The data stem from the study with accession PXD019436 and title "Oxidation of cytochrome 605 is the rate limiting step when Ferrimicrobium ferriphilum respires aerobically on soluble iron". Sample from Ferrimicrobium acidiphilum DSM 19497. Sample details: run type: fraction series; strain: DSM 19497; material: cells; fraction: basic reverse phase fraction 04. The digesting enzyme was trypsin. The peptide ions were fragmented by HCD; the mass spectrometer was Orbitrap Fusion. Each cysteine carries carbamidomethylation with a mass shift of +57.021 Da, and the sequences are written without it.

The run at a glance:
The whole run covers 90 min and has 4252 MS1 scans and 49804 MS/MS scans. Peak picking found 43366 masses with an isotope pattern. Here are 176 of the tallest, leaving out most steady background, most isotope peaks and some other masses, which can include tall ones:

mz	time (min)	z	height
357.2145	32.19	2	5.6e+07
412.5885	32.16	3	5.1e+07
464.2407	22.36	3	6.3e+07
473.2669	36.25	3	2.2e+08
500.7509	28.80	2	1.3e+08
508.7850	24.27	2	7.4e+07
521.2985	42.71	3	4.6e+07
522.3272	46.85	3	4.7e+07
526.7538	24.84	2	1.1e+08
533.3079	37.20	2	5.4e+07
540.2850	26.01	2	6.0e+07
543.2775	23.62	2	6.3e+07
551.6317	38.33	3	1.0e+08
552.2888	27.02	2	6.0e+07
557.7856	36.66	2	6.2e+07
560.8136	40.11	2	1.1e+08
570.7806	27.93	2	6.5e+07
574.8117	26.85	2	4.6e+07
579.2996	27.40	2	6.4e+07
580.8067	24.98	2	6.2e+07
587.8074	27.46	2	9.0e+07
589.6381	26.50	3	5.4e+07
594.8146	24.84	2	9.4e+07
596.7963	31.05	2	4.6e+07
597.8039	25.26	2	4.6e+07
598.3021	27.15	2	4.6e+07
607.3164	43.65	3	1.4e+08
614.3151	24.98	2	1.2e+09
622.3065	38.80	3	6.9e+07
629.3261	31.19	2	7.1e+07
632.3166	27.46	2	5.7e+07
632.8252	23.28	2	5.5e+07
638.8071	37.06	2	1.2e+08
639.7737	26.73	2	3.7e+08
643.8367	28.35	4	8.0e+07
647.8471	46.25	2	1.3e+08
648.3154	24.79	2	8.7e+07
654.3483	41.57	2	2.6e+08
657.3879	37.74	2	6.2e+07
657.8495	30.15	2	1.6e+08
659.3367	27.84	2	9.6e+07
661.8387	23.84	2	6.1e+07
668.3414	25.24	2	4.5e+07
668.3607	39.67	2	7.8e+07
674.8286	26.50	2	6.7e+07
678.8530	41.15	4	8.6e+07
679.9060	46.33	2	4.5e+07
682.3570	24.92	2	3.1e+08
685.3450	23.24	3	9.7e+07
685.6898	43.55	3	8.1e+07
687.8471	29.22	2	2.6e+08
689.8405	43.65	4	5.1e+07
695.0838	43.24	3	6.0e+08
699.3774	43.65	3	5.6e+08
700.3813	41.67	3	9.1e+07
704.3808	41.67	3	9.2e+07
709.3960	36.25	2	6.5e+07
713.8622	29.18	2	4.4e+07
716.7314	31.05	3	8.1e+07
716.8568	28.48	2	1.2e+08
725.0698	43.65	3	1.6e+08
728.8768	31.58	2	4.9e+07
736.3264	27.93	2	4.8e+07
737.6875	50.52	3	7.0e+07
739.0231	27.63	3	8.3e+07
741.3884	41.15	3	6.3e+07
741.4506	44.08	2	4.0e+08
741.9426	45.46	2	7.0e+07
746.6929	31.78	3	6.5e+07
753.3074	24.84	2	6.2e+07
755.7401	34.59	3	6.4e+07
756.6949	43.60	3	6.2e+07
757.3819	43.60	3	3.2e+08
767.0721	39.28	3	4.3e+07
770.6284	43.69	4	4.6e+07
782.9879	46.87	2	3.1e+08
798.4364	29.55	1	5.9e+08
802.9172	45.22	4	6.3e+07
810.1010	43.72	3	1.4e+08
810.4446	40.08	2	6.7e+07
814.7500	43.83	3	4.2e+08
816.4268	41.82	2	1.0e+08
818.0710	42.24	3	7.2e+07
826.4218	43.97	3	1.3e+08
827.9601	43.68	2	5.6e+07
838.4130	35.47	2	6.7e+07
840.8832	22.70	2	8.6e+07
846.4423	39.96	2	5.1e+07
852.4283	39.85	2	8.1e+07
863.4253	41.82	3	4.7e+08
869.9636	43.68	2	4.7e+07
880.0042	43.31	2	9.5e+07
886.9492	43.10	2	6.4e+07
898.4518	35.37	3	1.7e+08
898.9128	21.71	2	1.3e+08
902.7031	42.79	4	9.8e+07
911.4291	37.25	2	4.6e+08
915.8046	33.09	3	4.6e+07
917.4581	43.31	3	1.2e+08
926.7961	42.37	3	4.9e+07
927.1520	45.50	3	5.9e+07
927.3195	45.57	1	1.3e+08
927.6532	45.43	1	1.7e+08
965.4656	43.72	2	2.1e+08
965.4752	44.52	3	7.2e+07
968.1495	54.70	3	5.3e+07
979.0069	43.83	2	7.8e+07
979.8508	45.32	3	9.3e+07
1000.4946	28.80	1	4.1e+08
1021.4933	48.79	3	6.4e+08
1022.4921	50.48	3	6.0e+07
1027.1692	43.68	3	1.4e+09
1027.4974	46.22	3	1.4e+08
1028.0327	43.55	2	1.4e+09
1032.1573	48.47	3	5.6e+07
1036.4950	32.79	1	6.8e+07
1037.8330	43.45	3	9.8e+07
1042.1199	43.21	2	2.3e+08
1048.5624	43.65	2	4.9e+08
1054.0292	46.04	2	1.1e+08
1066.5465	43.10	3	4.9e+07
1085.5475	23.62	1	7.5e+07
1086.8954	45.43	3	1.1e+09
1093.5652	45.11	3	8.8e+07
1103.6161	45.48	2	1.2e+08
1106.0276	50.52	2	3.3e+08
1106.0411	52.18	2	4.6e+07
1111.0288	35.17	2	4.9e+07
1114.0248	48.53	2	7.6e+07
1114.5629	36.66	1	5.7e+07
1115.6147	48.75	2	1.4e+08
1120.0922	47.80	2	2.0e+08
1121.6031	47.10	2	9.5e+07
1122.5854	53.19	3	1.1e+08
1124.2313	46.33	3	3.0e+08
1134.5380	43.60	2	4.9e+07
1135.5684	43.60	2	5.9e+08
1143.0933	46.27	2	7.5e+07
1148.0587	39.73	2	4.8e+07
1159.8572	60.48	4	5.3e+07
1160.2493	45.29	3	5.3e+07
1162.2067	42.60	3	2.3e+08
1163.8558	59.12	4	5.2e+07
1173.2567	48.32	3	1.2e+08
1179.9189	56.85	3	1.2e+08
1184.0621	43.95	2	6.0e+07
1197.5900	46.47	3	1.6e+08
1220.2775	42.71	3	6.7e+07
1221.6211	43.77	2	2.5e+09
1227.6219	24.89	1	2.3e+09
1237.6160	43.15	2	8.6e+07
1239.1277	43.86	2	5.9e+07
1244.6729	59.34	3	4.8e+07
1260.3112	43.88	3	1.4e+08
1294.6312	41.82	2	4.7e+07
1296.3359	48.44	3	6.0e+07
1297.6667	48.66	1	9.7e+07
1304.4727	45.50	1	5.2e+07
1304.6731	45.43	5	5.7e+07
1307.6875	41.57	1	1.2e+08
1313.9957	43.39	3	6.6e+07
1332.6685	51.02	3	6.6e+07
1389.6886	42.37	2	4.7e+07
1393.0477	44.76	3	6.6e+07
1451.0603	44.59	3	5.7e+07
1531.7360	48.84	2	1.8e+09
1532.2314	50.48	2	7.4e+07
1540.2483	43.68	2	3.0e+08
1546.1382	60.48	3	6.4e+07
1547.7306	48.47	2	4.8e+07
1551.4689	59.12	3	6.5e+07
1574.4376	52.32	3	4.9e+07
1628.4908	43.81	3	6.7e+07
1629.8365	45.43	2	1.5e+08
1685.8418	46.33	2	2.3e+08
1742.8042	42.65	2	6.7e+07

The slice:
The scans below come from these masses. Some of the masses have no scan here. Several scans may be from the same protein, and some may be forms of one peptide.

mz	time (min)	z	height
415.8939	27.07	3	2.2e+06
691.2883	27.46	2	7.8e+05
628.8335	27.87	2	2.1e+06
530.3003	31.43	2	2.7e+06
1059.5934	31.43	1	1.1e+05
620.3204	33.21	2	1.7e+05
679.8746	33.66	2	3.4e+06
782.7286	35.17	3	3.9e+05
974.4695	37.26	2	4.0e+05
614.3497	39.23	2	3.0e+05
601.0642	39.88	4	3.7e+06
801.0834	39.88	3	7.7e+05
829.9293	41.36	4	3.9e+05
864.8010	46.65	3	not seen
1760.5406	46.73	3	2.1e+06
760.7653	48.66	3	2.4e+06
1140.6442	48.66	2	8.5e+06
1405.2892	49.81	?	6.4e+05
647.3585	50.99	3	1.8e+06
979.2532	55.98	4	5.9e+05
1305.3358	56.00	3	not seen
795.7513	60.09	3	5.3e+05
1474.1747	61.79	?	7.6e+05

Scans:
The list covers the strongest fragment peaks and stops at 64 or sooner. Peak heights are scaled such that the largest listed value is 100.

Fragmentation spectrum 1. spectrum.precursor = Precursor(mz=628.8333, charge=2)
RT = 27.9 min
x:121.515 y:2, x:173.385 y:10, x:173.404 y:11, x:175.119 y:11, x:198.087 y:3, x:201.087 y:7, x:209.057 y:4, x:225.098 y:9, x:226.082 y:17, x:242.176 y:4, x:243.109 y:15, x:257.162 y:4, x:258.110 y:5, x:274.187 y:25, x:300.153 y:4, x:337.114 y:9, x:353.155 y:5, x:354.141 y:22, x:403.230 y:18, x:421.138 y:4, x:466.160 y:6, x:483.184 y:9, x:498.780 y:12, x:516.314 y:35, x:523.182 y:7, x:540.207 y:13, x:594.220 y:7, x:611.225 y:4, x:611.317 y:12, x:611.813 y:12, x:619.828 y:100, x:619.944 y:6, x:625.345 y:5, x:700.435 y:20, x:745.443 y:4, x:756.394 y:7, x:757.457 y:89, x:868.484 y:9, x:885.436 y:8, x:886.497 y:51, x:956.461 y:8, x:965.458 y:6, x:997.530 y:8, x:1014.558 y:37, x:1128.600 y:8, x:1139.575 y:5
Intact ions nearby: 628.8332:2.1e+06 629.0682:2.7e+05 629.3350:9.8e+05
Identified fragments:
- 175.119: y1
- 225.098: b2-H2O
- 226.082: b2-NH3
- 243.109: b2
- 257.162: y2-NH3
- 258.110: int QE
- 274.187: y2
- 353.155: b3-H2O
- 354.141: b3-NH3
- 403.230: y3
- 483.184: b4-NH3
- 498.780: y9-H2O^2+
- 516.314: y4
- 540.207: b5-NH3
- 619.828: p-H2O^2+
- 700.435: y6
- 757.457: y7
- 868.484: y8-H2O
- 886.497: y8
- 997.530: y9-NH3
- 1014.558: y9
- 1128.600: y10
Ranked matches: {"QNQEGAILEVR": 0.99}
Source protein: Cyclic di-GMP phosphodiesterase Gmr (gmr5, A0A0D8FU03)

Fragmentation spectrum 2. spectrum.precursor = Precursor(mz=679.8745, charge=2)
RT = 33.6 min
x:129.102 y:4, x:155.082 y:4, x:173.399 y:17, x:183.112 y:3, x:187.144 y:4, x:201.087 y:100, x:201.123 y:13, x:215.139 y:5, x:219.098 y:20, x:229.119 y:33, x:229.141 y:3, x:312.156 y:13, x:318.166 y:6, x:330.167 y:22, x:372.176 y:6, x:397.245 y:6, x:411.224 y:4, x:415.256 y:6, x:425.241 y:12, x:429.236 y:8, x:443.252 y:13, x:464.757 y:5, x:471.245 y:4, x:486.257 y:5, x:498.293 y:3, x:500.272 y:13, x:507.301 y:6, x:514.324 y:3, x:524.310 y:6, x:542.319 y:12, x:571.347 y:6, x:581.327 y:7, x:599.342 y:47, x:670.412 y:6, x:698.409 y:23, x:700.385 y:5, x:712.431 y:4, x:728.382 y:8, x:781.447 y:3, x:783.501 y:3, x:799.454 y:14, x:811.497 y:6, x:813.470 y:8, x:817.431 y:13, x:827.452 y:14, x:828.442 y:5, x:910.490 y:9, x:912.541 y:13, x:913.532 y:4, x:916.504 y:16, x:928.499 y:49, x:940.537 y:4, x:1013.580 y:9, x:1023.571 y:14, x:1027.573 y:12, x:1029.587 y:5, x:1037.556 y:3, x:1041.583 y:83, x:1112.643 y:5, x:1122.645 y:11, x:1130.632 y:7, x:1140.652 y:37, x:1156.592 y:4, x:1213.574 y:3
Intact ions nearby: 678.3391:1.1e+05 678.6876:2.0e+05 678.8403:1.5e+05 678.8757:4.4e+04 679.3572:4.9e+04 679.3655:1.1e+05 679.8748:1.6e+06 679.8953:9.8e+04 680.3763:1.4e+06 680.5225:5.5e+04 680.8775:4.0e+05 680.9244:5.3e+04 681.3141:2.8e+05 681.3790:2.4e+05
Identified fragments:
- 187.144: int TI-CO
- 201.087: y2-H2O
- 201.123: a2
- 215.139: int TI
- 219.098: y2
- 229.119: b2
- 312.156: b3-H2O
- 318.166: y3
- 330.167: b3
- 372.176: int EEL
- 415.256: a4
- 425.241: b4-H2O
- 429.236: int DTIV
- 443.252: b4
- 464.757: b8^2+
- 471.245: int EELV
- 486.257: int VKEE
- 500.272: int KEEL
- 514.324: a5
- 524.310: b5-H2O
- 542.319: b5
- 670.412: b6
- 781.447: b7-H2O
- 799.454: b7
- 817.431: y7
- 910.490: b8-H2O
- 916.504: y8
- 928.499: b8
- 1023.571: b9-H2O
- 1029.587: y9
- 1041.583: b9
- 1122.645: b10-H2O
- 1130.632: y10
- 1140.652: b10
Ranked matches: {"LDTIVKEELVEA": 0.99}
Source protein: DNA topoisomerase (ATP-hydrolyzing) (gyrA, A0A0D8FTI6)

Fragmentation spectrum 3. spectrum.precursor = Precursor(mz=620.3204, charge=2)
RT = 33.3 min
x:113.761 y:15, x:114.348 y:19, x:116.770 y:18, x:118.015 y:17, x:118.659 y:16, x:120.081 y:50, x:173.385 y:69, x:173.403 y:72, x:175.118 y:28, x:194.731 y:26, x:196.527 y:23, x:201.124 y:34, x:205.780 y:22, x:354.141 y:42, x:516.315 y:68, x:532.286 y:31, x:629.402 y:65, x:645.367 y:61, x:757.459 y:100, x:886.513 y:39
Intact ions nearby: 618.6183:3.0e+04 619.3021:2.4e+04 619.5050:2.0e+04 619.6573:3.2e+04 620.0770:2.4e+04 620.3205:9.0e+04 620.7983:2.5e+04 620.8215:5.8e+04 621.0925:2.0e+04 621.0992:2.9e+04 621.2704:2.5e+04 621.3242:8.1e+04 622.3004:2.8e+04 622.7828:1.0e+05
Against scan 1, the neutral mass is about 17.03 Da lighter. Shared peaks include that scan's y1, y4, y7 and y8.
Identified fragments:
- 175.118: y1
- 354.141: b3
- 516.315: y4
- 629.402: y5
- 757.459: y7
- 886.513: y8
Ranked matches: {"(-17.03)-QNQEGAILEVR": 0.99}
Source protein: Cyclic di-GMP phosphodiesterase Gmr (gmr5, A0A0D8FU03)

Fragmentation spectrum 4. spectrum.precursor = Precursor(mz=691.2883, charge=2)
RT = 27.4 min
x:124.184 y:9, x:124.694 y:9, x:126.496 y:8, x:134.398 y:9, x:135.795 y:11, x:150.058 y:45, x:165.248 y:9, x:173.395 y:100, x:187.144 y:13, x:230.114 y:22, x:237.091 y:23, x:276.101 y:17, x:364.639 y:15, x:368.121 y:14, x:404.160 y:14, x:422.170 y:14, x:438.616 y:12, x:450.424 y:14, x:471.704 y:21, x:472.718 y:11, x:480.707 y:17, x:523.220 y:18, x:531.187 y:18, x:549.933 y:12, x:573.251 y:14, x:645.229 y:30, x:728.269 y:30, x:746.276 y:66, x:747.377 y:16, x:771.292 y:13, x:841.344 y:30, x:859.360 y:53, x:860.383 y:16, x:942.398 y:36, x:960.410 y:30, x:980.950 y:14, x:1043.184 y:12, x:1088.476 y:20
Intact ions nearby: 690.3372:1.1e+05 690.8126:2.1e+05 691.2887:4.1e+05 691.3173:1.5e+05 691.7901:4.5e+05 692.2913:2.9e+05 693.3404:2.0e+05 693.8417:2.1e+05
Identified fragments:
- 150.058: y1
- 230.114: int TQ
- 237.091: y2
- 276.101: y3-H2O
- 364.639: b6-H2O^2+
- 368.121: b3
- 404.160: y4-H2O
- 422.170: y4
- 471.704: b8-H2O^2+
- 480.707: b8^2+
- 523.220: y5
- 531.187: b4
- 573.251: b10^2+
- 645.229: b5
- 728.269: b6-H2O
- 746.276: b6
- 841.344: b7-H2O
- 859.360: b7
- 942.398: b8-H2O
- 960.410: b8
- 1088.476: b9
Ranked matches: {"HDDYNTLTQGSM": 0.99}
Source protein: Uncharacterized protein (FEAC_28590, A0A0D8FT40)

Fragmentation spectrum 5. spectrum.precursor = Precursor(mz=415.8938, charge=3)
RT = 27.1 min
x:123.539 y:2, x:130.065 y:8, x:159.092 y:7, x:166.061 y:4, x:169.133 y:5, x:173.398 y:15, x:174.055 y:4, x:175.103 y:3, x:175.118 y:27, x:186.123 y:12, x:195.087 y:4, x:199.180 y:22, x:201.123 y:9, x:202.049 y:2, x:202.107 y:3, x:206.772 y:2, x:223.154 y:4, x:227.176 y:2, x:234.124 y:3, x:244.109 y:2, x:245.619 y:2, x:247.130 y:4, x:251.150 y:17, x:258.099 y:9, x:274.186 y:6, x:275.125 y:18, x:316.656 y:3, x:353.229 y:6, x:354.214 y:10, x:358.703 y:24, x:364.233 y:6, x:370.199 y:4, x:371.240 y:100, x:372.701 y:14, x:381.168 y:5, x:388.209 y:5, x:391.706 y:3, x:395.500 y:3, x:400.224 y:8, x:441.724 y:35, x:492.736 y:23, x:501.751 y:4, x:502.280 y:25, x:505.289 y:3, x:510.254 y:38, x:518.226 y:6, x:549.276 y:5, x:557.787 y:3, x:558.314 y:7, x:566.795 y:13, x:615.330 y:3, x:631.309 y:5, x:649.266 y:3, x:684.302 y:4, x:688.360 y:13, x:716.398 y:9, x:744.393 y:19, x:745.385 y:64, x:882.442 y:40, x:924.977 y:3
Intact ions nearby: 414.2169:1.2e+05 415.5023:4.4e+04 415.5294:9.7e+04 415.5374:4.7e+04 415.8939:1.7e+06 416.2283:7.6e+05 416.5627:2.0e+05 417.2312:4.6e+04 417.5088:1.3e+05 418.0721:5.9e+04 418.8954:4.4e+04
Identified fragments:
- 159.092: imm W
- 175.118: y1
- 186.123: y3^2+
- 195.087: int HG
- 199.180: a2
- 227.176: b2
- 244.109: int GW
- 247.130: int HH-CO
- 251.150: b4^2+
- 274.186: y2
- 275.125: int HH
- 353.229: y3-H2O
- 354.214: y3-NH3
- 364.233: b3
- 371.240: y3
- 372.701: b6^2+
- 381.168: int HGW
- 388.209: int LHH
- 441.724: y7^2+
- 502.280: y4
- 510.254: y8^2+
- 518.226: int HHGW
- 558.314: b5
- 566.795: y9^2+
- 688.360: y5
- 716.398: a6
- 744.393: b6
- 745.385: y6
- 882.442: y7
Ranked matches: {"LLHHGWMPVR": 0.99}
Source protein: Uncharacterized protein (FEAC_28590, A0A0D8FT40)

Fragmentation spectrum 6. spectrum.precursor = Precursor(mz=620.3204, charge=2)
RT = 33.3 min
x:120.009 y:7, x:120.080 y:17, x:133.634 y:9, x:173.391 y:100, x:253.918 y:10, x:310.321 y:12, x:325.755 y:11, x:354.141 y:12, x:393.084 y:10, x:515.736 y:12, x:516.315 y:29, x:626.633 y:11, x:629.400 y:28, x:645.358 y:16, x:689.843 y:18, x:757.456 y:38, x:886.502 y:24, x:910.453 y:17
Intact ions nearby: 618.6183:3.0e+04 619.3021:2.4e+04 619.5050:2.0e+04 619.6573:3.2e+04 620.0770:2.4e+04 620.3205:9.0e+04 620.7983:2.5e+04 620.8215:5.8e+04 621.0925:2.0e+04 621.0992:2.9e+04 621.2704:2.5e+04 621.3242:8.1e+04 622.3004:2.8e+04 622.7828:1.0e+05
Same precursor as scan 3 and at about the same time. Shared peaks include that scan's b3, y4, y5, y7 and y8.
Identified fragments:
- 354.141: b3
- 516.315: y4
- 629.400: y5
- 757.456: y7
- 886.502: y8
Ranked matches: {"(-17.03)-QNQEGAILEVR": 0.90}
Source protein: Cyclic di-GMP phosphodiesterase Gmr (gmr5, A0A0D8FU03)

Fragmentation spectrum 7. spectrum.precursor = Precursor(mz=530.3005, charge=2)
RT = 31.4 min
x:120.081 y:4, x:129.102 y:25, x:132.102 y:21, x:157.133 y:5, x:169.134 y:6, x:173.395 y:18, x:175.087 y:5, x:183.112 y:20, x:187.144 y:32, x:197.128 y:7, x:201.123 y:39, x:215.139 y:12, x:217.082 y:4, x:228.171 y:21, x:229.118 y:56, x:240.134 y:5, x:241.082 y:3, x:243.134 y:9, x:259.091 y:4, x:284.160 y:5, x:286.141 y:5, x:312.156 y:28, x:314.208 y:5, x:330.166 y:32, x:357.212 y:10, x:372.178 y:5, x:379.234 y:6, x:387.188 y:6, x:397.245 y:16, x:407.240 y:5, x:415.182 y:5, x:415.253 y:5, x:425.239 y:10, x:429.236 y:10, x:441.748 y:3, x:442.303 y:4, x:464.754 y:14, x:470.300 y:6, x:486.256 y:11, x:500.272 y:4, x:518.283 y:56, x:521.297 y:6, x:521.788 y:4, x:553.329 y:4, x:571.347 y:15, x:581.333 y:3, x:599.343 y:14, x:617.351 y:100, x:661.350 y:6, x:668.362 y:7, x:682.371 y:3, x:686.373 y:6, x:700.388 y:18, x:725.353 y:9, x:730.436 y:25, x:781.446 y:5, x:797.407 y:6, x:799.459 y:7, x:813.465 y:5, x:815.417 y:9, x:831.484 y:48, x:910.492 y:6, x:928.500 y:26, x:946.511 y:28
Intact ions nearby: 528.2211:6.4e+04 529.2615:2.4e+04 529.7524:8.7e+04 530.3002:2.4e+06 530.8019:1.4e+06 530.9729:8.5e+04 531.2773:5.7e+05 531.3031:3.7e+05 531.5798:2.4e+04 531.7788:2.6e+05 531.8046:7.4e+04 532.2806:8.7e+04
Against scan 2, the neutral mass is about 299.15 Da lighter. The peaks in common include scan 2's b2, b3, b7, b8 and b8^2+. Moved by the same mass: that scan's y7 to 518.283 (y4 here), y8 to 617.351 (y5 here), y9 to 730.436 (y6 here), y10 to 831.484 (y7 here).
Identified fragments:
- 132.102: y1
- 187.144: int TI-CO
- 197.128: int TI-H2O
- 201.123: a2
- 215.139: int TI
- 217.082: int DT
- 228.171: int VK
- 229.118: b2
- 241.082: int EE-H2O
- 243.134: y2-H2O
- 259.091: int EE
- 312.156: b3-H2O
- 314.208: int TIV
- 330.166: b3
- 357.212: y6-NH3^2+
- 372.178: y3-H2O
- 387.188: int KEE
- 407.240: y7-H2O^2+
- 425.239: b4-H2O
- 429.236: int DTIV
- 442.303: int TIVK
- 464.754: b8^2+
- 470.300: int IVKE
- 486.256: int VKEE
- 500.272: y4-H2O
- 518.283: y4
- 521.297: p-H2O^2+
- 521.788: p-NH3^2+
- 599.343: y5-H2O
- 617.351: y5
- 730.436: y6
- 781.446: b7-H2O
- 799.459: b7
- 813.465: y7-H2O
- 831.484: y7
- 910.492: b8-H2O
- 928.500: b8
- 946.511: y8
Ranked matches: {"LDTIVKEEL": 0.99}
Source protein: DNA topoisomerase (ATP-hydrolyzing) (gyrA, A0A0D8FTI6)

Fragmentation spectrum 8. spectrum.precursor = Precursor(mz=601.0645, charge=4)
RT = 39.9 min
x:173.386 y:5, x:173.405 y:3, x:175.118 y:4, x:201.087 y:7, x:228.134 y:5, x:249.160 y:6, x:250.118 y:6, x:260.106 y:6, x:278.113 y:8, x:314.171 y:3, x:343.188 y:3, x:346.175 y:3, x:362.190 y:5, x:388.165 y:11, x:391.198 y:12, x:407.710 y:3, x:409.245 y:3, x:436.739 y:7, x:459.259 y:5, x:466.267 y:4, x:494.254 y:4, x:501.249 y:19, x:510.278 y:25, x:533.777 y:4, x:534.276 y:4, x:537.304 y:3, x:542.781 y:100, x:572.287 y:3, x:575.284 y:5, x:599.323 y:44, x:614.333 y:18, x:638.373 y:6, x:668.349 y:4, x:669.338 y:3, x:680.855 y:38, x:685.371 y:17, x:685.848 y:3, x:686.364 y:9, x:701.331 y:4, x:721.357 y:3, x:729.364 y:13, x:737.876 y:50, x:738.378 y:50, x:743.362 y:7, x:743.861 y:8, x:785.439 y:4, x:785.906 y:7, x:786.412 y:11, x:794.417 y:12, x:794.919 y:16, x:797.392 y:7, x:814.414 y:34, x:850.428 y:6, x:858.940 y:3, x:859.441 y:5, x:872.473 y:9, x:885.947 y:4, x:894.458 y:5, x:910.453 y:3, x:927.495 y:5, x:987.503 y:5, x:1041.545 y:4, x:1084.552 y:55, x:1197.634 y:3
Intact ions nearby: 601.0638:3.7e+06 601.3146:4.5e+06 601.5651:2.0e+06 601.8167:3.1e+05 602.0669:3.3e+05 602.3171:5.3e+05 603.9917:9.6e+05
Identified fragments:
- 175.118: y1
- 201.087: int AQ(+0.98)
- 228.134: int LN
- 250.118: int NY-CO
- 260.106: b2
- 278.113: int NY
- 314.171: int LAQ(+0.98)
- 362.190: y9^3+
- 388.165: b3
- 391.198: int LNY
- 436.739: y7^2+
- 494.254: y8^2+
- 501.249: b4
- 510.278: y4
- 533.777: y9-H2O^2+
- 534.276: y9-H2O^2+ isotope
- 542.781: y9^2+
- 575.284: int PDSFK
- 599.323: y10^2+
- 614.333: b5
- 638.373: y5
- 668.349: b6-NH3
- 680.855: y11^2+
- 685.371: b6
- 729.364: y12-NH3^2+
- 737.876: y12^2+
- 738.378: y12^2+ isotope
- 785.439: y6
- 785.906: y13-NH3^2+
- 786.412: y13-NH3^2+ isotope
- 794.417: y13^2+
- 794.919: y13^2+ isotope
- 797.392: b7-NH3
- 814.414: b7
- 850.428: y14-NH3^2+
- 858.940: y14^2+
- 859.441: y14^2+ isotope
- 872.473: y7
- 885.947: y15-NH3^2+
- 894.458: y15^2+
- 927.495: b8
- 987.503: y8
- 1041.545: b9
- 1084.552: y9
- 1197.634: y10
Ranked matches: {"MQQLLAQ(+0.98)LNYLPDSFKPTHR": 0.99}
Source protein: L,D-transpeptidase catalytic domain (FEAC_15050, A0A0D8FTX7)

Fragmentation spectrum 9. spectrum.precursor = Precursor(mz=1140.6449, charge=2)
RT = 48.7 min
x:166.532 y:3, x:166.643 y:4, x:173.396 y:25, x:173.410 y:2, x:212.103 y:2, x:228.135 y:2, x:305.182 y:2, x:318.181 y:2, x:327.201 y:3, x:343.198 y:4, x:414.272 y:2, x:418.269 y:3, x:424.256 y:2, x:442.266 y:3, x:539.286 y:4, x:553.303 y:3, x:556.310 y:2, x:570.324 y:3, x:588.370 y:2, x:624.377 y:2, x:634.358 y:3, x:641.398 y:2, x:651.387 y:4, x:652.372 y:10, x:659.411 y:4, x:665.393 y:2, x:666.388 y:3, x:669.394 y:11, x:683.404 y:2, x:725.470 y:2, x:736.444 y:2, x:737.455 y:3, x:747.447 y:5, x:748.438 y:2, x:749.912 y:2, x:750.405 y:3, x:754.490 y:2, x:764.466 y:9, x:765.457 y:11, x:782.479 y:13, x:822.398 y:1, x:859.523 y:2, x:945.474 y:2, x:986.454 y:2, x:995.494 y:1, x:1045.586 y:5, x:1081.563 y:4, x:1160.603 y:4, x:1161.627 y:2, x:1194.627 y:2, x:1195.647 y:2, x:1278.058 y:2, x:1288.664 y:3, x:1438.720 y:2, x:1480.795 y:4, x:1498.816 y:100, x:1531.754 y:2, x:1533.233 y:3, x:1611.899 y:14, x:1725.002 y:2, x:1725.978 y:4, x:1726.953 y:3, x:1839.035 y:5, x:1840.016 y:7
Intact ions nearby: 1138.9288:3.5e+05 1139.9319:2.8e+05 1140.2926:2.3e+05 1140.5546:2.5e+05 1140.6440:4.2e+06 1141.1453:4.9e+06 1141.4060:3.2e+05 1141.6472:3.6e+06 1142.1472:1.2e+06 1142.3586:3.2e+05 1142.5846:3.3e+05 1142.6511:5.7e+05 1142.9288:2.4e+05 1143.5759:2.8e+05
Identified fragments:
- 212.103: b3-H2O
- 228.135: int NL
- 305.182: y3
- 327.201: int LVN
- 343.198: b4
- 414.272: a5
- 418.269: y4
- 424.256: b5-H2O
- 442.266: b5
- 539.286: b6-NH3
- 556.310: b6
- 588.370: y6
- 641.398: y7-H2O
- 651.387: b7-H2O
- 652.372: b7-NH3
- 659.411: y7
- 669.394: b7
- 749.912: y15^2+
- 754.490: y8-H2O
- 764.466: b8-H2O
- 765.457: b8-NH3
- 782.479: b8
- 859.523: y9
- 1045.586: y11
- 1160.603: y12
- 1288.664: y13
- 1480.795: y15-H2O
- 1498.816: y15
- 1611.899: y16
- 1725.002: y17
- 1839.035: y18
Ranked matches: {"GTALVNLIPLQDGESIAAVLGTK": 0.99}
Source protein: DNA topoisomerase (ATP-hydrolyzing) (gyrA, A0A0D8FTI6)

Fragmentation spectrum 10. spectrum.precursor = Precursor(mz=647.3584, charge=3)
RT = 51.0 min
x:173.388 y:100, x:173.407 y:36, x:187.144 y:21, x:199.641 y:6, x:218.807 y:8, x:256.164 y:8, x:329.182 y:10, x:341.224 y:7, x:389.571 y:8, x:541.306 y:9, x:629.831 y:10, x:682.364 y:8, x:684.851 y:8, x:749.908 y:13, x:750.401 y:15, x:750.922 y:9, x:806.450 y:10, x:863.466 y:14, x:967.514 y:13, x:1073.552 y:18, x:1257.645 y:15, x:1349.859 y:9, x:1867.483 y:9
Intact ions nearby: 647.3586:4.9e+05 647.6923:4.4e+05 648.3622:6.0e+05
Identified fragments:
- 187.144: a2
- 329.182: b3
- 682.364: y5
- 684.851: y11-NH3^2+
- 749.908: y12^2+
- 806.450: y13^2+
- 863.466: y14^2+
- 1073.552: y8
- 1257.645: y10
Ranked matches: {"TLNLLQAIQ(+0.98)VYIEHQR": 0.80}
Source protein: DNA topoisomerase (ATP-hydrolyzing) (gyrA, A0A0D8FTI6), if the peptide is right

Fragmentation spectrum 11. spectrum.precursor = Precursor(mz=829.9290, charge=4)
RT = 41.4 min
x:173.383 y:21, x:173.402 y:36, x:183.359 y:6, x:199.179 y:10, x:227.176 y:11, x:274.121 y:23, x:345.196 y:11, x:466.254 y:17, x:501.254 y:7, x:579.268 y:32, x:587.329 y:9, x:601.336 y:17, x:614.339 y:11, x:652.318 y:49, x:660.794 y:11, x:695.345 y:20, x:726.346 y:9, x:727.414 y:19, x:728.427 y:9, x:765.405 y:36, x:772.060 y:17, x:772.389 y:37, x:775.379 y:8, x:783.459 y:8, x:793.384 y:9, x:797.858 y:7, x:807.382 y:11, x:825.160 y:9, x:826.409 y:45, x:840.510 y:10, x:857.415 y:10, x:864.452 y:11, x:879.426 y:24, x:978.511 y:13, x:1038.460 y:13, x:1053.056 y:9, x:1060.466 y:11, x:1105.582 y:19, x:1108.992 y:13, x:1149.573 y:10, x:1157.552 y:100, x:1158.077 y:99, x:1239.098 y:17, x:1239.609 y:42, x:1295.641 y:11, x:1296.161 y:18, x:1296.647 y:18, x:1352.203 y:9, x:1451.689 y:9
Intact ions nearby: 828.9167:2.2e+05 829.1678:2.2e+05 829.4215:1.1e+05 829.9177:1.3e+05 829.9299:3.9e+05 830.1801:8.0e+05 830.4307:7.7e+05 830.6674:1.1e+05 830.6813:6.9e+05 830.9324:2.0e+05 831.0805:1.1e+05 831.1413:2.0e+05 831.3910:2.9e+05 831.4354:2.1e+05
Identified fragments:
- 227.176: int LL
- 274.121: b3
- 466.254: y4
- 501.254: b6
- 614.339: b7
- 652.318: y6
- 727.414: b8
- 765.405: y7
- 772.060: y21^3+
- 772.389: y21^3+ isotope
- 826.409: y22^3+
- 840.510: b9
- 864.452: y8
- 978.511: y9
- 1157.552: y21^2+
- 1239.098: y22^2+
- 1239.609: y22^2+ isotope
- 1295.641: y23^2+
- 1352.203: y24^2+
Ranked matches: {"MAAVGALLLYPDNTVQHCGITLNVIGEPGHR": 0.90}
Source protein: Hyaluronan synthase (hyaD2, A0A0D8FWF3)

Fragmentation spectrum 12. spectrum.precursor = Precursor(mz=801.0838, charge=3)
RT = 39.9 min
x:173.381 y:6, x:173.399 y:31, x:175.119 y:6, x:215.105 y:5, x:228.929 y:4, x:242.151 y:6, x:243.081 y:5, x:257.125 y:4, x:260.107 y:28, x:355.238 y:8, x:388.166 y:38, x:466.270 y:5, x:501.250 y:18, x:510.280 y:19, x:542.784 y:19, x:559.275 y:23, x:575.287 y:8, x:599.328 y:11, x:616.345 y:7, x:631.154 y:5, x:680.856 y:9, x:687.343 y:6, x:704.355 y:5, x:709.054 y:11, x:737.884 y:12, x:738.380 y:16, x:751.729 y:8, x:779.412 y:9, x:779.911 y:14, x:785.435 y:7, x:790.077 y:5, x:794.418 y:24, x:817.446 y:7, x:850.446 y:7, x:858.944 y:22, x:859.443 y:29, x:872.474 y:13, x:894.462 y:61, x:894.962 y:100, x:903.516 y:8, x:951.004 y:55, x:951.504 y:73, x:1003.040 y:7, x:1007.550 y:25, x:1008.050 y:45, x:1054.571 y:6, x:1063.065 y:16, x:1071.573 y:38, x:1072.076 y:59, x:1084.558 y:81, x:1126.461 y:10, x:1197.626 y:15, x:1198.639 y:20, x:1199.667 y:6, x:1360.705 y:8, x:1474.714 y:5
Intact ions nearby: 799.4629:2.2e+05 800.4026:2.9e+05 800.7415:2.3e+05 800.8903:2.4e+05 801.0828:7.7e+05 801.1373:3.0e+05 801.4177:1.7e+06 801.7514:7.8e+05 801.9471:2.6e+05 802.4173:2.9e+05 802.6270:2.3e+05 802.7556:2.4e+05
Same neutral mass as scan 8, at another charge and at about the same time. Recurring here: scan 8's y9^2+, y10, y10^2+, y11^2+, y12^2+, y13^2+, y14^2+ and y15^2+.
Identified fragments:
- 175.119: y1
- 242.151: int QL
- 243.081: b2-NH3
- 257.125: int QQ
- 260.107: b2
- 388.166: b3
- 501.250: b4
- 510.280: y4
- 542.784: y9^2+
- 575.287: int PDSFK
- 599.328: y10^2+
- 680.856: y11^2+
- 737.884: y12^2+
- 738.380: y12^2+ isotope
- 785.435: y6
- 794.418: y13^2+
- 858.944: y14^2+
- 859.443: y14^2+ isotope
- 872.474: y7
- 894.462: y15^2+
- 894.962: y15^2+ isotope
- 951.004: y16^2+
- 951.504: y16^2+ isotope
- 1007.550: y17^2+
- 1008.050: y17^2+ isotope
- 1063.065: y18-NH3^2+
- 1071.573: y18^2+
- 1072.076: y18^2+ isotope
- 1084.558: y9
- 1197.626: y10
- 1198.639: y10 isotope
- 1360.705: y11
Ranked matches: {"MQQLLAQ(+0.98)LNYLPDSFKPTHR": 0.98}
Source protein: L,D-transpeptidase catalytic domain (FEAC_15050, A0A0D8FTX7)

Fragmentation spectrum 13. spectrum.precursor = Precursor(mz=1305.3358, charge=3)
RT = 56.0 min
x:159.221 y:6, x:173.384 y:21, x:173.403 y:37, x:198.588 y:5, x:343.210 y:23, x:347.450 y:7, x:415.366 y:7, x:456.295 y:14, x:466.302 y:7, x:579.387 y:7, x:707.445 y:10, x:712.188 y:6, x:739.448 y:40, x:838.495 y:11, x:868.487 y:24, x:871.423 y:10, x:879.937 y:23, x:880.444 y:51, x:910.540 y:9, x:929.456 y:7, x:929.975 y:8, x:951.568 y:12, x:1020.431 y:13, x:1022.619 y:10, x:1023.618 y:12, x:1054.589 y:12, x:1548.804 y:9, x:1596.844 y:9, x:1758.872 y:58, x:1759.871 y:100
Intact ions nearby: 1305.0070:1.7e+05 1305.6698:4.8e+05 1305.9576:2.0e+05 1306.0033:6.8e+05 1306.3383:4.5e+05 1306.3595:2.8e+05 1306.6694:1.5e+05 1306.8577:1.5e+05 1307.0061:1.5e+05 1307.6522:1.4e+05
Identified fragments:
- 343.210: y3
- 456.295: y4
- 466.302: b5
- 579.387: b6
- 707.445: b7
- 739.448: y7
- 838.495: b8
- 868.487: y8
- 871.423: y16-NH3^2+
- 879.937: y16^2+
- 951.568: b9
- 1022.619: b10
- 1023.618: b10 isotope
- 1054.589: y10
- 1758.872: y16
- 1759.871: y16 isotope
Ranked matches: {"LAPIALQMLASIDEETVNFVPNYDSQSVEPSVLPAR": 0.90}
Source protein: DNA topoisomerase (ATP-hydrolyzing) (gyrA, A0A0D8FTI6)

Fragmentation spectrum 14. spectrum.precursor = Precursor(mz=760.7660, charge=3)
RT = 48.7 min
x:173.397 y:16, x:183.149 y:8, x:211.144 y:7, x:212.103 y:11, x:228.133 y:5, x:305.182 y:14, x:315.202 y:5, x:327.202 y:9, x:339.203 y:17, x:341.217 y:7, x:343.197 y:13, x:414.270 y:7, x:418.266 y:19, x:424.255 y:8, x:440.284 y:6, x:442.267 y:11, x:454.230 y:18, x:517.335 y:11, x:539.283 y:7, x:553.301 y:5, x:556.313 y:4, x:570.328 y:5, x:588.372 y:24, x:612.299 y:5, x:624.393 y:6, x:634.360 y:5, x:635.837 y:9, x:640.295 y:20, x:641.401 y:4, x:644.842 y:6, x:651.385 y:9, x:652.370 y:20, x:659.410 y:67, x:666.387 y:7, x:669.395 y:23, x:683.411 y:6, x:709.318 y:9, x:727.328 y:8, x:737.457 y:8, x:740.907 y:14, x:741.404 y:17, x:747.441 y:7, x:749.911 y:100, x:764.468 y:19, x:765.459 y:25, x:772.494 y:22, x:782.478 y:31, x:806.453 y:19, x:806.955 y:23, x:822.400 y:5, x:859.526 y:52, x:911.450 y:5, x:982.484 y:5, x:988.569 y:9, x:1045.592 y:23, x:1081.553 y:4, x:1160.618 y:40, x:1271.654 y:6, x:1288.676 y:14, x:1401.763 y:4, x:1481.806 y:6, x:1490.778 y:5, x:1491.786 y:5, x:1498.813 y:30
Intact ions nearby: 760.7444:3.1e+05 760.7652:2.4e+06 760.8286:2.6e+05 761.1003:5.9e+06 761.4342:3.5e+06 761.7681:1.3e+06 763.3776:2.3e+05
The same neutral mass as scan 9, at another charge and at about the same time. The peaks in common include scan 9's y6, y7, y9, y11, y12, y13, y15 and y15^2+.
Identified fragments:
- 183.149: int IP-CO
- 211.144: int IP
- 212.103: b3-H2O
- 228.133: int NL
- 305.182: y3
- 315.202: a4
- 327.202: int LVN
- 339.203: int PLQ
- 341.217: int NLI
- 343.197: b4
- 414.270: a5
- 418.266: y4
- 424.255: b5-H2O
- 440.284: int LVNL
- 442.267: b5
- 454.230: int PLQD
- 517.335: y5
- 539.283: b6-NH3
- 556.313: b6
- 588.372: y6
- 635.837: y13-H2O^2+
- 640.295: int PLQDGE
- 641.401: y7-H2O
- 644.842: y13^2+
- 651.385: b7-H2O
- 652.370: b7-NH3
- 659.410: y7
- 669.395: b7
- 740.907: y15-H2O^2+
- 741.404: y15-NH3^2+
- 749.911: y15^2+
- 764.468: b8-H2O
- 765.459: b8-NH3
- 772.494: y8
- 782.478: b8
- 806.453: y16^2+
- 806.955: y16^2+ isotope
- 859.526: y9
- 988.569: y10
- 1045.592: y11
- 1160.618: y12
- 1271.654: y13-NH3
- 1288.676: y13
- 1401.763: y14
- 1490.778: b15-H2O
- 1491.786: b15-H2O isotope
- 1498.813: y15
Ranked matches: {"GTALVNLIPLQDGESIAAVLGTK": 0.99}
Source protein: DNA topoisomerase (ATP-hydrolyzing) (gyrA, A0A0D8FTI6)

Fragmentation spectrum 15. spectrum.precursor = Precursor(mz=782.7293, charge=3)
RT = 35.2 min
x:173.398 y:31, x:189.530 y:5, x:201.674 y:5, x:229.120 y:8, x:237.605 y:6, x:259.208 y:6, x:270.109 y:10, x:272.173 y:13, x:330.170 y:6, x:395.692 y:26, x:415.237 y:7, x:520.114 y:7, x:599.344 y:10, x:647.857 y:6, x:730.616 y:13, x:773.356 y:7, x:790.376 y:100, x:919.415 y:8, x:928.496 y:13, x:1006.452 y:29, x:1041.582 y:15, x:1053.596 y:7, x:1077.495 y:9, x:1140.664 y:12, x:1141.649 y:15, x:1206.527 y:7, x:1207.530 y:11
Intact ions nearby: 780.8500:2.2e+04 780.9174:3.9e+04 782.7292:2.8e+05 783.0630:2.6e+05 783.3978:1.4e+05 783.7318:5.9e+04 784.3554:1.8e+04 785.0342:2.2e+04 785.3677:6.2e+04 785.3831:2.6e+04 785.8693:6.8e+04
Against scan 2, this peptide measures about 987.43 Da heavier. Shared peaks include scan 2's b2, b3, b8, b9 and b10. Shifted by that mass: that scan's y2 to 1206.527 (y10 here).
Identified fragments:
- 229.120: b2
- 272.173: y2
- 330.170: b3
- 395.692: y6^2+
- 773.356: y6-NH3
- 790.376: y6
- 919.415: y7
- 928.496: b8
- 1006.452: y8
- 1041.582: b9
- 1077.495: y9
- 1140.664: b10
- 1206.527: y10
Ranked matches: {"LDTIVKEELVEASQ(+0.98)PYEQ(+0.98)PR": 0.99}
Source protein: DNA topoisomerase (ATP-hydrolyzing) (gyrA, A0A0D8FTI6)

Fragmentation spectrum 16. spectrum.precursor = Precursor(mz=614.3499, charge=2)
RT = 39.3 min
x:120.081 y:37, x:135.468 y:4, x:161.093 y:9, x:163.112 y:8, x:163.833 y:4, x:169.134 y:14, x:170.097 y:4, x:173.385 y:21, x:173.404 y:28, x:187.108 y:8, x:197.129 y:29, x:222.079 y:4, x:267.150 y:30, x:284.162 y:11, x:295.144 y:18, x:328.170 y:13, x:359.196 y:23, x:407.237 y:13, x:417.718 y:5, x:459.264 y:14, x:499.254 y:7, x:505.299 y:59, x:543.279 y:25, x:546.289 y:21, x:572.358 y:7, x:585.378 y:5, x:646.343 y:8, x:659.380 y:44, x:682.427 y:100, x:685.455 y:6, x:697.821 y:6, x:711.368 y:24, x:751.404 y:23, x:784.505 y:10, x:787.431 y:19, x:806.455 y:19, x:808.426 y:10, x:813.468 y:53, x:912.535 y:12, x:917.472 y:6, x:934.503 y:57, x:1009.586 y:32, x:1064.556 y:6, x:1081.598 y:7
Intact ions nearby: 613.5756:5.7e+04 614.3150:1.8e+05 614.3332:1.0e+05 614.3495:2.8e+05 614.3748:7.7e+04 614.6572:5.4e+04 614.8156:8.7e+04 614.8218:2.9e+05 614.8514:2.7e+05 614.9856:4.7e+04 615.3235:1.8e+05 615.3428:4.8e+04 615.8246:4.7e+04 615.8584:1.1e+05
Identified fragments:
- 120.081: imm F
- 328.170: int PVM
- 407.237: y7^2+
- 505.299: y9^2+
- 585.378: y5
- 682.427: y6
- 813.468: y7
- 912.535: y8
- 1009.586: y9
Ranked matches: {"FAPVMPLLPSR": 0.99}
Source protein: Ureidoglycolate lyase (FEAC_17270, A0A0D8FT94)

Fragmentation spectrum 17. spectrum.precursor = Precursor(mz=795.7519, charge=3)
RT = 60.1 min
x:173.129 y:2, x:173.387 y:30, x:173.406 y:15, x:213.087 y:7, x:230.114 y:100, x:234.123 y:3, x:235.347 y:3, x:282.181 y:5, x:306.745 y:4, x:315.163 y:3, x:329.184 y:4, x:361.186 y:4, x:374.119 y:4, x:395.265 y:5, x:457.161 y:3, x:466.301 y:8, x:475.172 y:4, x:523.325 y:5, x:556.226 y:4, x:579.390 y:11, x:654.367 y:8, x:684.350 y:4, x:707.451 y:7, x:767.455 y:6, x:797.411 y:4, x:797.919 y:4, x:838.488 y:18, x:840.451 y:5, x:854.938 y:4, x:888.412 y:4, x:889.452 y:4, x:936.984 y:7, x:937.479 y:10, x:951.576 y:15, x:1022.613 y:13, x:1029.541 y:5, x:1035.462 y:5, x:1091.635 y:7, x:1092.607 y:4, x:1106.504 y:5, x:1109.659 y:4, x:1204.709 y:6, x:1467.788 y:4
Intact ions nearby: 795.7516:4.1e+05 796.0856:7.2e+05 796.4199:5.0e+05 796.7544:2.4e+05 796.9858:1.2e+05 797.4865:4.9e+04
Relative to scan 13, the neutral mass is about 1528.75 Da lighter. Shared peaks include that scan's b5, b6, b7, b8, b9 and b10. Moved by the same mass: that scan's y16 to 230.114 (y2 here).
Identified fragments:
- 213.087: y2-NH3
- 230.114: y2
- 282.181: b3
- 329.184: y3
- 361.186: int VNF
- 374.119: int DEE
- 395.265: b4
- 466.301: b5
- 475.172: int DEET
- 523.325: int PIALQ
- 579.390: b6
- 654.367: int PIALQM
- 707.451: b7
- 838.488: b8
- 951.576: b9
- 1022.613: b10
- 1091.635: b11-H2O
- 1092.607: b11-NH3
- 1109.659: b11
- 1204.709: b12-H2O
Ranked matches: {"LAPIALQMLASIDEETVNFVPN": 0.99}
Source protein: DNA topoisomerase (ATP-hydrolyzing) (gyrA, A0A0D8FTI6)

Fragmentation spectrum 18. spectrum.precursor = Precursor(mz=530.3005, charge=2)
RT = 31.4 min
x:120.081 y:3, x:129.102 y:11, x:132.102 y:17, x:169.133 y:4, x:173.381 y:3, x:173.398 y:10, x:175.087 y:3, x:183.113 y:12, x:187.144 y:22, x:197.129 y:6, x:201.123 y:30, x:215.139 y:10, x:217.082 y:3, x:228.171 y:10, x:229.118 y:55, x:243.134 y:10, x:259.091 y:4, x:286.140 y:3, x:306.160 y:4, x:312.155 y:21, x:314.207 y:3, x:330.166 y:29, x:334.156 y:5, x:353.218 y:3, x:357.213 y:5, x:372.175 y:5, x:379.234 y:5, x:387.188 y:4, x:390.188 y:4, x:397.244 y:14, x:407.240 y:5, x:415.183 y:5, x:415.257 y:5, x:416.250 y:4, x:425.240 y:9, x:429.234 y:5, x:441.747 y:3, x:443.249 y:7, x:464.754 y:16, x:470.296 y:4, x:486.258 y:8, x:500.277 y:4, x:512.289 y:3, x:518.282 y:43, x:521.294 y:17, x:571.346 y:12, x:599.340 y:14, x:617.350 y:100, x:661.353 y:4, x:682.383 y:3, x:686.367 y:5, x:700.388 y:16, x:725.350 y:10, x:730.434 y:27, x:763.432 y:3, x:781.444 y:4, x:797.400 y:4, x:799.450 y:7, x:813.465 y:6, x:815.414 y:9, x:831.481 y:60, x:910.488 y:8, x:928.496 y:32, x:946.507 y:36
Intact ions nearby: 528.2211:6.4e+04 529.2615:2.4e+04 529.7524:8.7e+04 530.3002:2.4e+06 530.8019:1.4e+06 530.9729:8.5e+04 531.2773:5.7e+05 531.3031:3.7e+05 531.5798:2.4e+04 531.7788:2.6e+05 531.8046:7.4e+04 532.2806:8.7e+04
The same precursor as scan 7 and at about the same time. Recurring here: that scan's b8, b8^2+, y1, y4, y5, y6, y7 and y8.
Identified fragments:
- 132.102: y1
- 187.144: int TI-CO
- 197.129: int TI-H2O
- 201.123: a2
- 215.139: int TI
- 217.082: int DT
- 228.171: int VK
- 229.118: b2
- 243.134: y2-H2O
- 259.091: int EE
- 312.155: b3-H2O
- 314.207: int TIV
- 330.166: b3
- 357.213: int VKE
- 372.175: y3-H2O
- 387.188: int KEE
- 390.188: y3
- 407.240: y7-H2O^2+
- 415.257: a4
- 425.240: b4-H2O
- 429.234: int DTIV
- 443.249: b4
- 464.754: b8^2+
- 470.296: int IVKE
- 486.258: int VKEE
- 518.282: y4
- 521.294: p-H2O^2+
- 599.340: y5-H2O
- 617.350: y5
- 730.434: y6
- 781.444: b7-H2O
- 799.450: b7
- 813.465: y7-H2O
- 831.481: y7
- 910.488: b8-H2O
- 928.496: b8
- 946.507: y8
Ranked matches: {"LDTIVKEEL": 0.99}
Source protein: DNA topoisomerase (ATP-hydrolyzing) (gyrA, A0A0D8FTI6)

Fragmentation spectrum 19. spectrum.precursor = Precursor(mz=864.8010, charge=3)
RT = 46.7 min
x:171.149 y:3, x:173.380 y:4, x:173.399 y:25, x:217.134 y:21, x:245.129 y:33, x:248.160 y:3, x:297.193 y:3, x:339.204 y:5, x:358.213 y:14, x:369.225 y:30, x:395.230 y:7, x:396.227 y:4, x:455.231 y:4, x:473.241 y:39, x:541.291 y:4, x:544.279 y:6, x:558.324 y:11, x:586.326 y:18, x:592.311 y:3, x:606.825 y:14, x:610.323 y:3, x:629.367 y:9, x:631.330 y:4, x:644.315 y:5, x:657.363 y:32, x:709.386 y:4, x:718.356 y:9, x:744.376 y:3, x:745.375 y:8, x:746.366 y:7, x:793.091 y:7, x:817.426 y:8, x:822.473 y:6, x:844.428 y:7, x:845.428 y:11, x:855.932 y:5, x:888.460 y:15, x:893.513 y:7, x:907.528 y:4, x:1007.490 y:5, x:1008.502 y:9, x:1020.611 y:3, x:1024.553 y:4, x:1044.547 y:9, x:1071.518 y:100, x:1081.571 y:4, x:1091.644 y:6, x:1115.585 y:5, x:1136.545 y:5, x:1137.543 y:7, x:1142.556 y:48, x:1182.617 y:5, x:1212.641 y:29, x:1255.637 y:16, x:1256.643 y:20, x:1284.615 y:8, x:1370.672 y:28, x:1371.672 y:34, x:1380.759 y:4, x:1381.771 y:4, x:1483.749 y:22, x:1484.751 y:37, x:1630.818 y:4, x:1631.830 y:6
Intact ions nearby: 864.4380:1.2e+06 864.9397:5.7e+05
Identified fragments:
- 171.149: a2
- 339.204: int PLQ
- 369.225: y3
- 396.227: int PAGVA
- 606.825: y12^2+
- 610.323: int PLQVGD
- 718.356: y6
- 817.426: y7
- 888.460: y8
- 907.528: b9
- 1020.611: b10
- 1044.547: y10
- 1091.644: b11
- 1115.585: y11
- 1212.641: y12
- 1380.759: b14
- 1381.771: b14 isotope
- 1483.749: y15-H2O
- 1484.751: y15-H2O isotope
Ranked matches: {"VVPLQVGDVIAMGTPAGVAVSFDPPR": 0.90}
Source protein: Ureidoglycolate lyase (FEAC_17270, A0A0D8FT94)

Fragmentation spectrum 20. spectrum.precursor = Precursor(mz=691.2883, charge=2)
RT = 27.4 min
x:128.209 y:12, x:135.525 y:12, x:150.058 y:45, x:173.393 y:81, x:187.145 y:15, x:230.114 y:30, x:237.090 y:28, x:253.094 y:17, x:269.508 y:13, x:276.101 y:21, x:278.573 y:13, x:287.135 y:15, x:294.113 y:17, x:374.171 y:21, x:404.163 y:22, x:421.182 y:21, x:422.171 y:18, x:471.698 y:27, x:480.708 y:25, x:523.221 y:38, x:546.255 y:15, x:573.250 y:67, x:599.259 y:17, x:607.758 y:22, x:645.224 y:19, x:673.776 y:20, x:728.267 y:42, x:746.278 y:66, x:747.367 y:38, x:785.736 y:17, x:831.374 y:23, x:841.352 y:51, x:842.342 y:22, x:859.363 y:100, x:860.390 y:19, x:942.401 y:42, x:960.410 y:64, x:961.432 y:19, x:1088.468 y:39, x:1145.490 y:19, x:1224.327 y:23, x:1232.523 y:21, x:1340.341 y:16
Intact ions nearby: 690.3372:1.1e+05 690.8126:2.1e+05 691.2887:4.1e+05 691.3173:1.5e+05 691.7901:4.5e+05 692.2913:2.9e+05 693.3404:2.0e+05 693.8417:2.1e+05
The same precursor as scan 4 and at about the same time. Recurring here: that scan's b8, b8^2+, b9, b10^2+, y1, y2, y4 and y5.
Identified fragments:
- 150.058: y1
- 230.114: int TQ
- 237.090: y2
- 253.094: b2
- 276.101: y3-H2O
- 287.135: int TQG
- 294.113: y3
- 374.171: int TQGS
- 404.163: y4-H2O
- 421.182: b7-H2O^2+
- 422.171: y4
- 471.698: b8-H2O^2+
- 480.708: b8^2+
- 523.221: y5
- 573.250: b10^2+
- 607.758: b11-H2O^2+
- 645.224: b5
- 728.267: b6-H2O
- 746.278: b6
- 841.352: b7-H2O
- 842.342: b7-NH3
- 859.363: b7
- 942.401: b8-H2O
- 960.410: b8
- 1088.468: b9
- 1145.490: b10
- 1232.523: b11
Ranked matches: {"HDDYNTLTQGSM": 0.99}
Source protein: Uncharacterized protein (FEAC_28590, A0A0D8FT40)

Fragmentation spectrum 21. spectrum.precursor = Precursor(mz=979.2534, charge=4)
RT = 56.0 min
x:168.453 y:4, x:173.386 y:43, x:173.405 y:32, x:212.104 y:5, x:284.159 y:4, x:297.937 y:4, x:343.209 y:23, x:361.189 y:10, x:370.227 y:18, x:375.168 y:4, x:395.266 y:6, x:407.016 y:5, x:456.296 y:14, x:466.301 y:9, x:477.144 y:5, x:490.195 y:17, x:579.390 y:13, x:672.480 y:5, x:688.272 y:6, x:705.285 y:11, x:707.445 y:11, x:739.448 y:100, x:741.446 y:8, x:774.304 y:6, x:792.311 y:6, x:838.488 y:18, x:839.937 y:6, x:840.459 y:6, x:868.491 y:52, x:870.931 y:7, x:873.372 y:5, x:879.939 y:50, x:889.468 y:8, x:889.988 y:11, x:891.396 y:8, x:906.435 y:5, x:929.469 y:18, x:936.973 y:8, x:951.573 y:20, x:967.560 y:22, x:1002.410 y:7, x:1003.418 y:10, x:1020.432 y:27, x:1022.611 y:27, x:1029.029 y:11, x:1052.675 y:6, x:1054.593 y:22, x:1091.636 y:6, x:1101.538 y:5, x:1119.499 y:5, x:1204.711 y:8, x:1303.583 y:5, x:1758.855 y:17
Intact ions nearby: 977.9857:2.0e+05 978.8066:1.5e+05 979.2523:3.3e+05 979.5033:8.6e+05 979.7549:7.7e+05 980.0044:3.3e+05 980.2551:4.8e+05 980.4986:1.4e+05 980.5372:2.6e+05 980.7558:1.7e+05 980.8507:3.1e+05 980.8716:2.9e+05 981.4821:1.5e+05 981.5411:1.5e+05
The same neutral mass as scan 13, at another charge and at about the same time. The peaks in common include that scan's b9, b10, y3, y4, y7, y8, y10 and y16^2+.
Identified fragments:
- 212.104: int PN
- 284.159: int PSV
- 343.209: y3
- 361.189: int VNF
- 370.227: y7^2+
- 375.168: int PNY
- 395.266: b4
- 456.296: y4
- 466.301: b5
- 490.195: int PNYD
- 579.390: b6
- 705.285: int PNYDSQ
- 707.445: b7
- 739.448: y7
- 838.488: b8
- 868.491: y8
- 870.931: y16-H2O^2+
- 879.939: y16^2+
- 929.469: y17^2+
- 951.573: b9
- 967.560: y9
- 1022.611: b10
- 1054.593: y10
- 1091.636: b11-H2O
- 1204.711: b12-H2O
Ranked matches: {"LAPIALQMLASIDEETVNFVPNYDSQSVEPSVLPAR": 0.90}
Source protein: DNA topoisomerase (ATP-hydrolyzing) (gyrA, A0A0D8FTI6)

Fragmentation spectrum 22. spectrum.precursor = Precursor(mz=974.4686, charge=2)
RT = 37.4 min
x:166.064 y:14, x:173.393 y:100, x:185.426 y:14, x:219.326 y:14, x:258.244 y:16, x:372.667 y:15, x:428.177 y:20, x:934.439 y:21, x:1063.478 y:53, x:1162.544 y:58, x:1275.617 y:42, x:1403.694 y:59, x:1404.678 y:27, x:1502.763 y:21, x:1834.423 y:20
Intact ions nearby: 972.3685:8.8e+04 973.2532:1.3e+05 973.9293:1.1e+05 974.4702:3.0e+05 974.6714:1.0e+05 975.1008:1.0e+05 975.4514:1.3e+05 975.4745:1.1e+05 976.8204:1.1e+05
Identified fragments:
- 428.177: b4-H2O
- 934.439: y7
- 1063.478: y8
- 1162.544: y9
- 1275.617: y10
- 1403.694: y11
- 1502.763: y12
Ranked matches: {"ESTQVQLVELQEEMER": 0.90}
Source protein: DNA topoisomerase (ATP-hydrolyzing) (gyrA, A0A0D8FTI6)

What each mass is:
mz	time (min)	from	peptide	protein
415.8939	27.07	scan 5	LLHHGWMPVR	Uncharacterized protein (A0A0D8FT40)
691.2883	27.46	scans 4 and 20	HDDYNTLTQGSM	Uncharacterized protein (A0A0D8FT40)
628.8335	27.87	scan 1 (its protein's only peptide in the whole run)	QNQEGAILEVR	gmr5 (rests on one peptide)
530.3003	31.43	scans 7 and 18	LDTIVKEEL	gyrA
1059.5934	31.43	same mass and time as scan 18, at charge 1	LDTIVKEEL	gyrA
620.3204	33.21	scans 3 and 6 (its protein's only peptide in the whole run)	(-17.03)-QNQEGAILEVR	gmr5 (rests on one peptide)
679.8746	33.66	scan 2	LDTIVKEELVEA	gyrA
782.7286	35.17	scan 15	LDTIVKEELVEASQ(+0.98)PYEQ(+0.98)PR	gyrA
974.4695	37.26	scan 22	ESTQVQLVELQEEMER	gyrA
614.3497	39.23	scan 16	FAPVMPLLPSR	Ureidoglycolate lyase (A0A0D8FT94)
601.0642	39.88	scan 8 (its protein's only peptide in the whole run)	MQQLLAQ(+0.98)LNYLPDSFKPTHR	L,D-transpeptidase catalytic domain (A0A0D8FTX7) (rests on one peptide)
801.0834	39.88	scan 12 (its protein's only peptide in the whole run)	MQQLLAQ(+0.98)LNYLPDSFKPTHR	L,D-transpeptidase catalytic domain (A0A0D8FTX7) (rests on one peptide)
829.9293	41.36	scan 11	MAAVGALLLYPDNTVQHCGITLNVIGEPGHR	hyaD2
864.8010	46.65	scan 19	VVPLQVGDVIAMGTPAGVAVSFDPPR	Ureidoglycolate lyase (A0A0D8FT94)
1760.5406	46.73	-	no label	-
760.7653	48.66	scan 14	GTALVNLIPLQDGESIAAVLGTK	gyrA
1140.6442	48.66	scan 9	GTALVNLIPLQDGESIAAVLGTK	gyrA
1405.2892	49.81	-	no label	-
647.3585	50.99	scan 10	TLNLLQAIQ(+0.98)VYIEHQR (uncertain)	gyrA, if the peptide is right
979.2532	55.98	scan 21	LAPIALQMLASIDEETVNFVPNYDSQSVEPSVLPAR	gyrA
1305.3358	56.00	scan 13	LAPIALQMLASIDEETVNFVPNYDSQSVEPSVLPAR	gyrA
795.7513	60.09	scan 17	LAPIALQMLASIDEETVNFVPN	gyrA
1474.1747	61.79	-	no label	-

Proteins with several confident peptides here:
- Scans 2, 7, 9, 13, 14, 15, 17, 18, 21 and 22: 7 peptides of DNA topoisomerase (ATP-hydrolyzing) (gyrA, A0A0D8FTI6). These scans cover residues 9-24, 133-168, 469-488 and 587-609 of its 820 residues. Scan 10 may belong here too.
- Scans 4, 5 and 20: 2 peptides of Uncharacterized protein (FEAC_28590, A0A0D8FT40). These scans cover residues 177-186 and 197-208 of its 302 residues.
- Scans 16 and 19: 2 peptides of Ureidoglycolate lyase (FEAC_17270, A0A0D8FT94). These scans cover residues 58-68 and 233-258 of its 283 residues.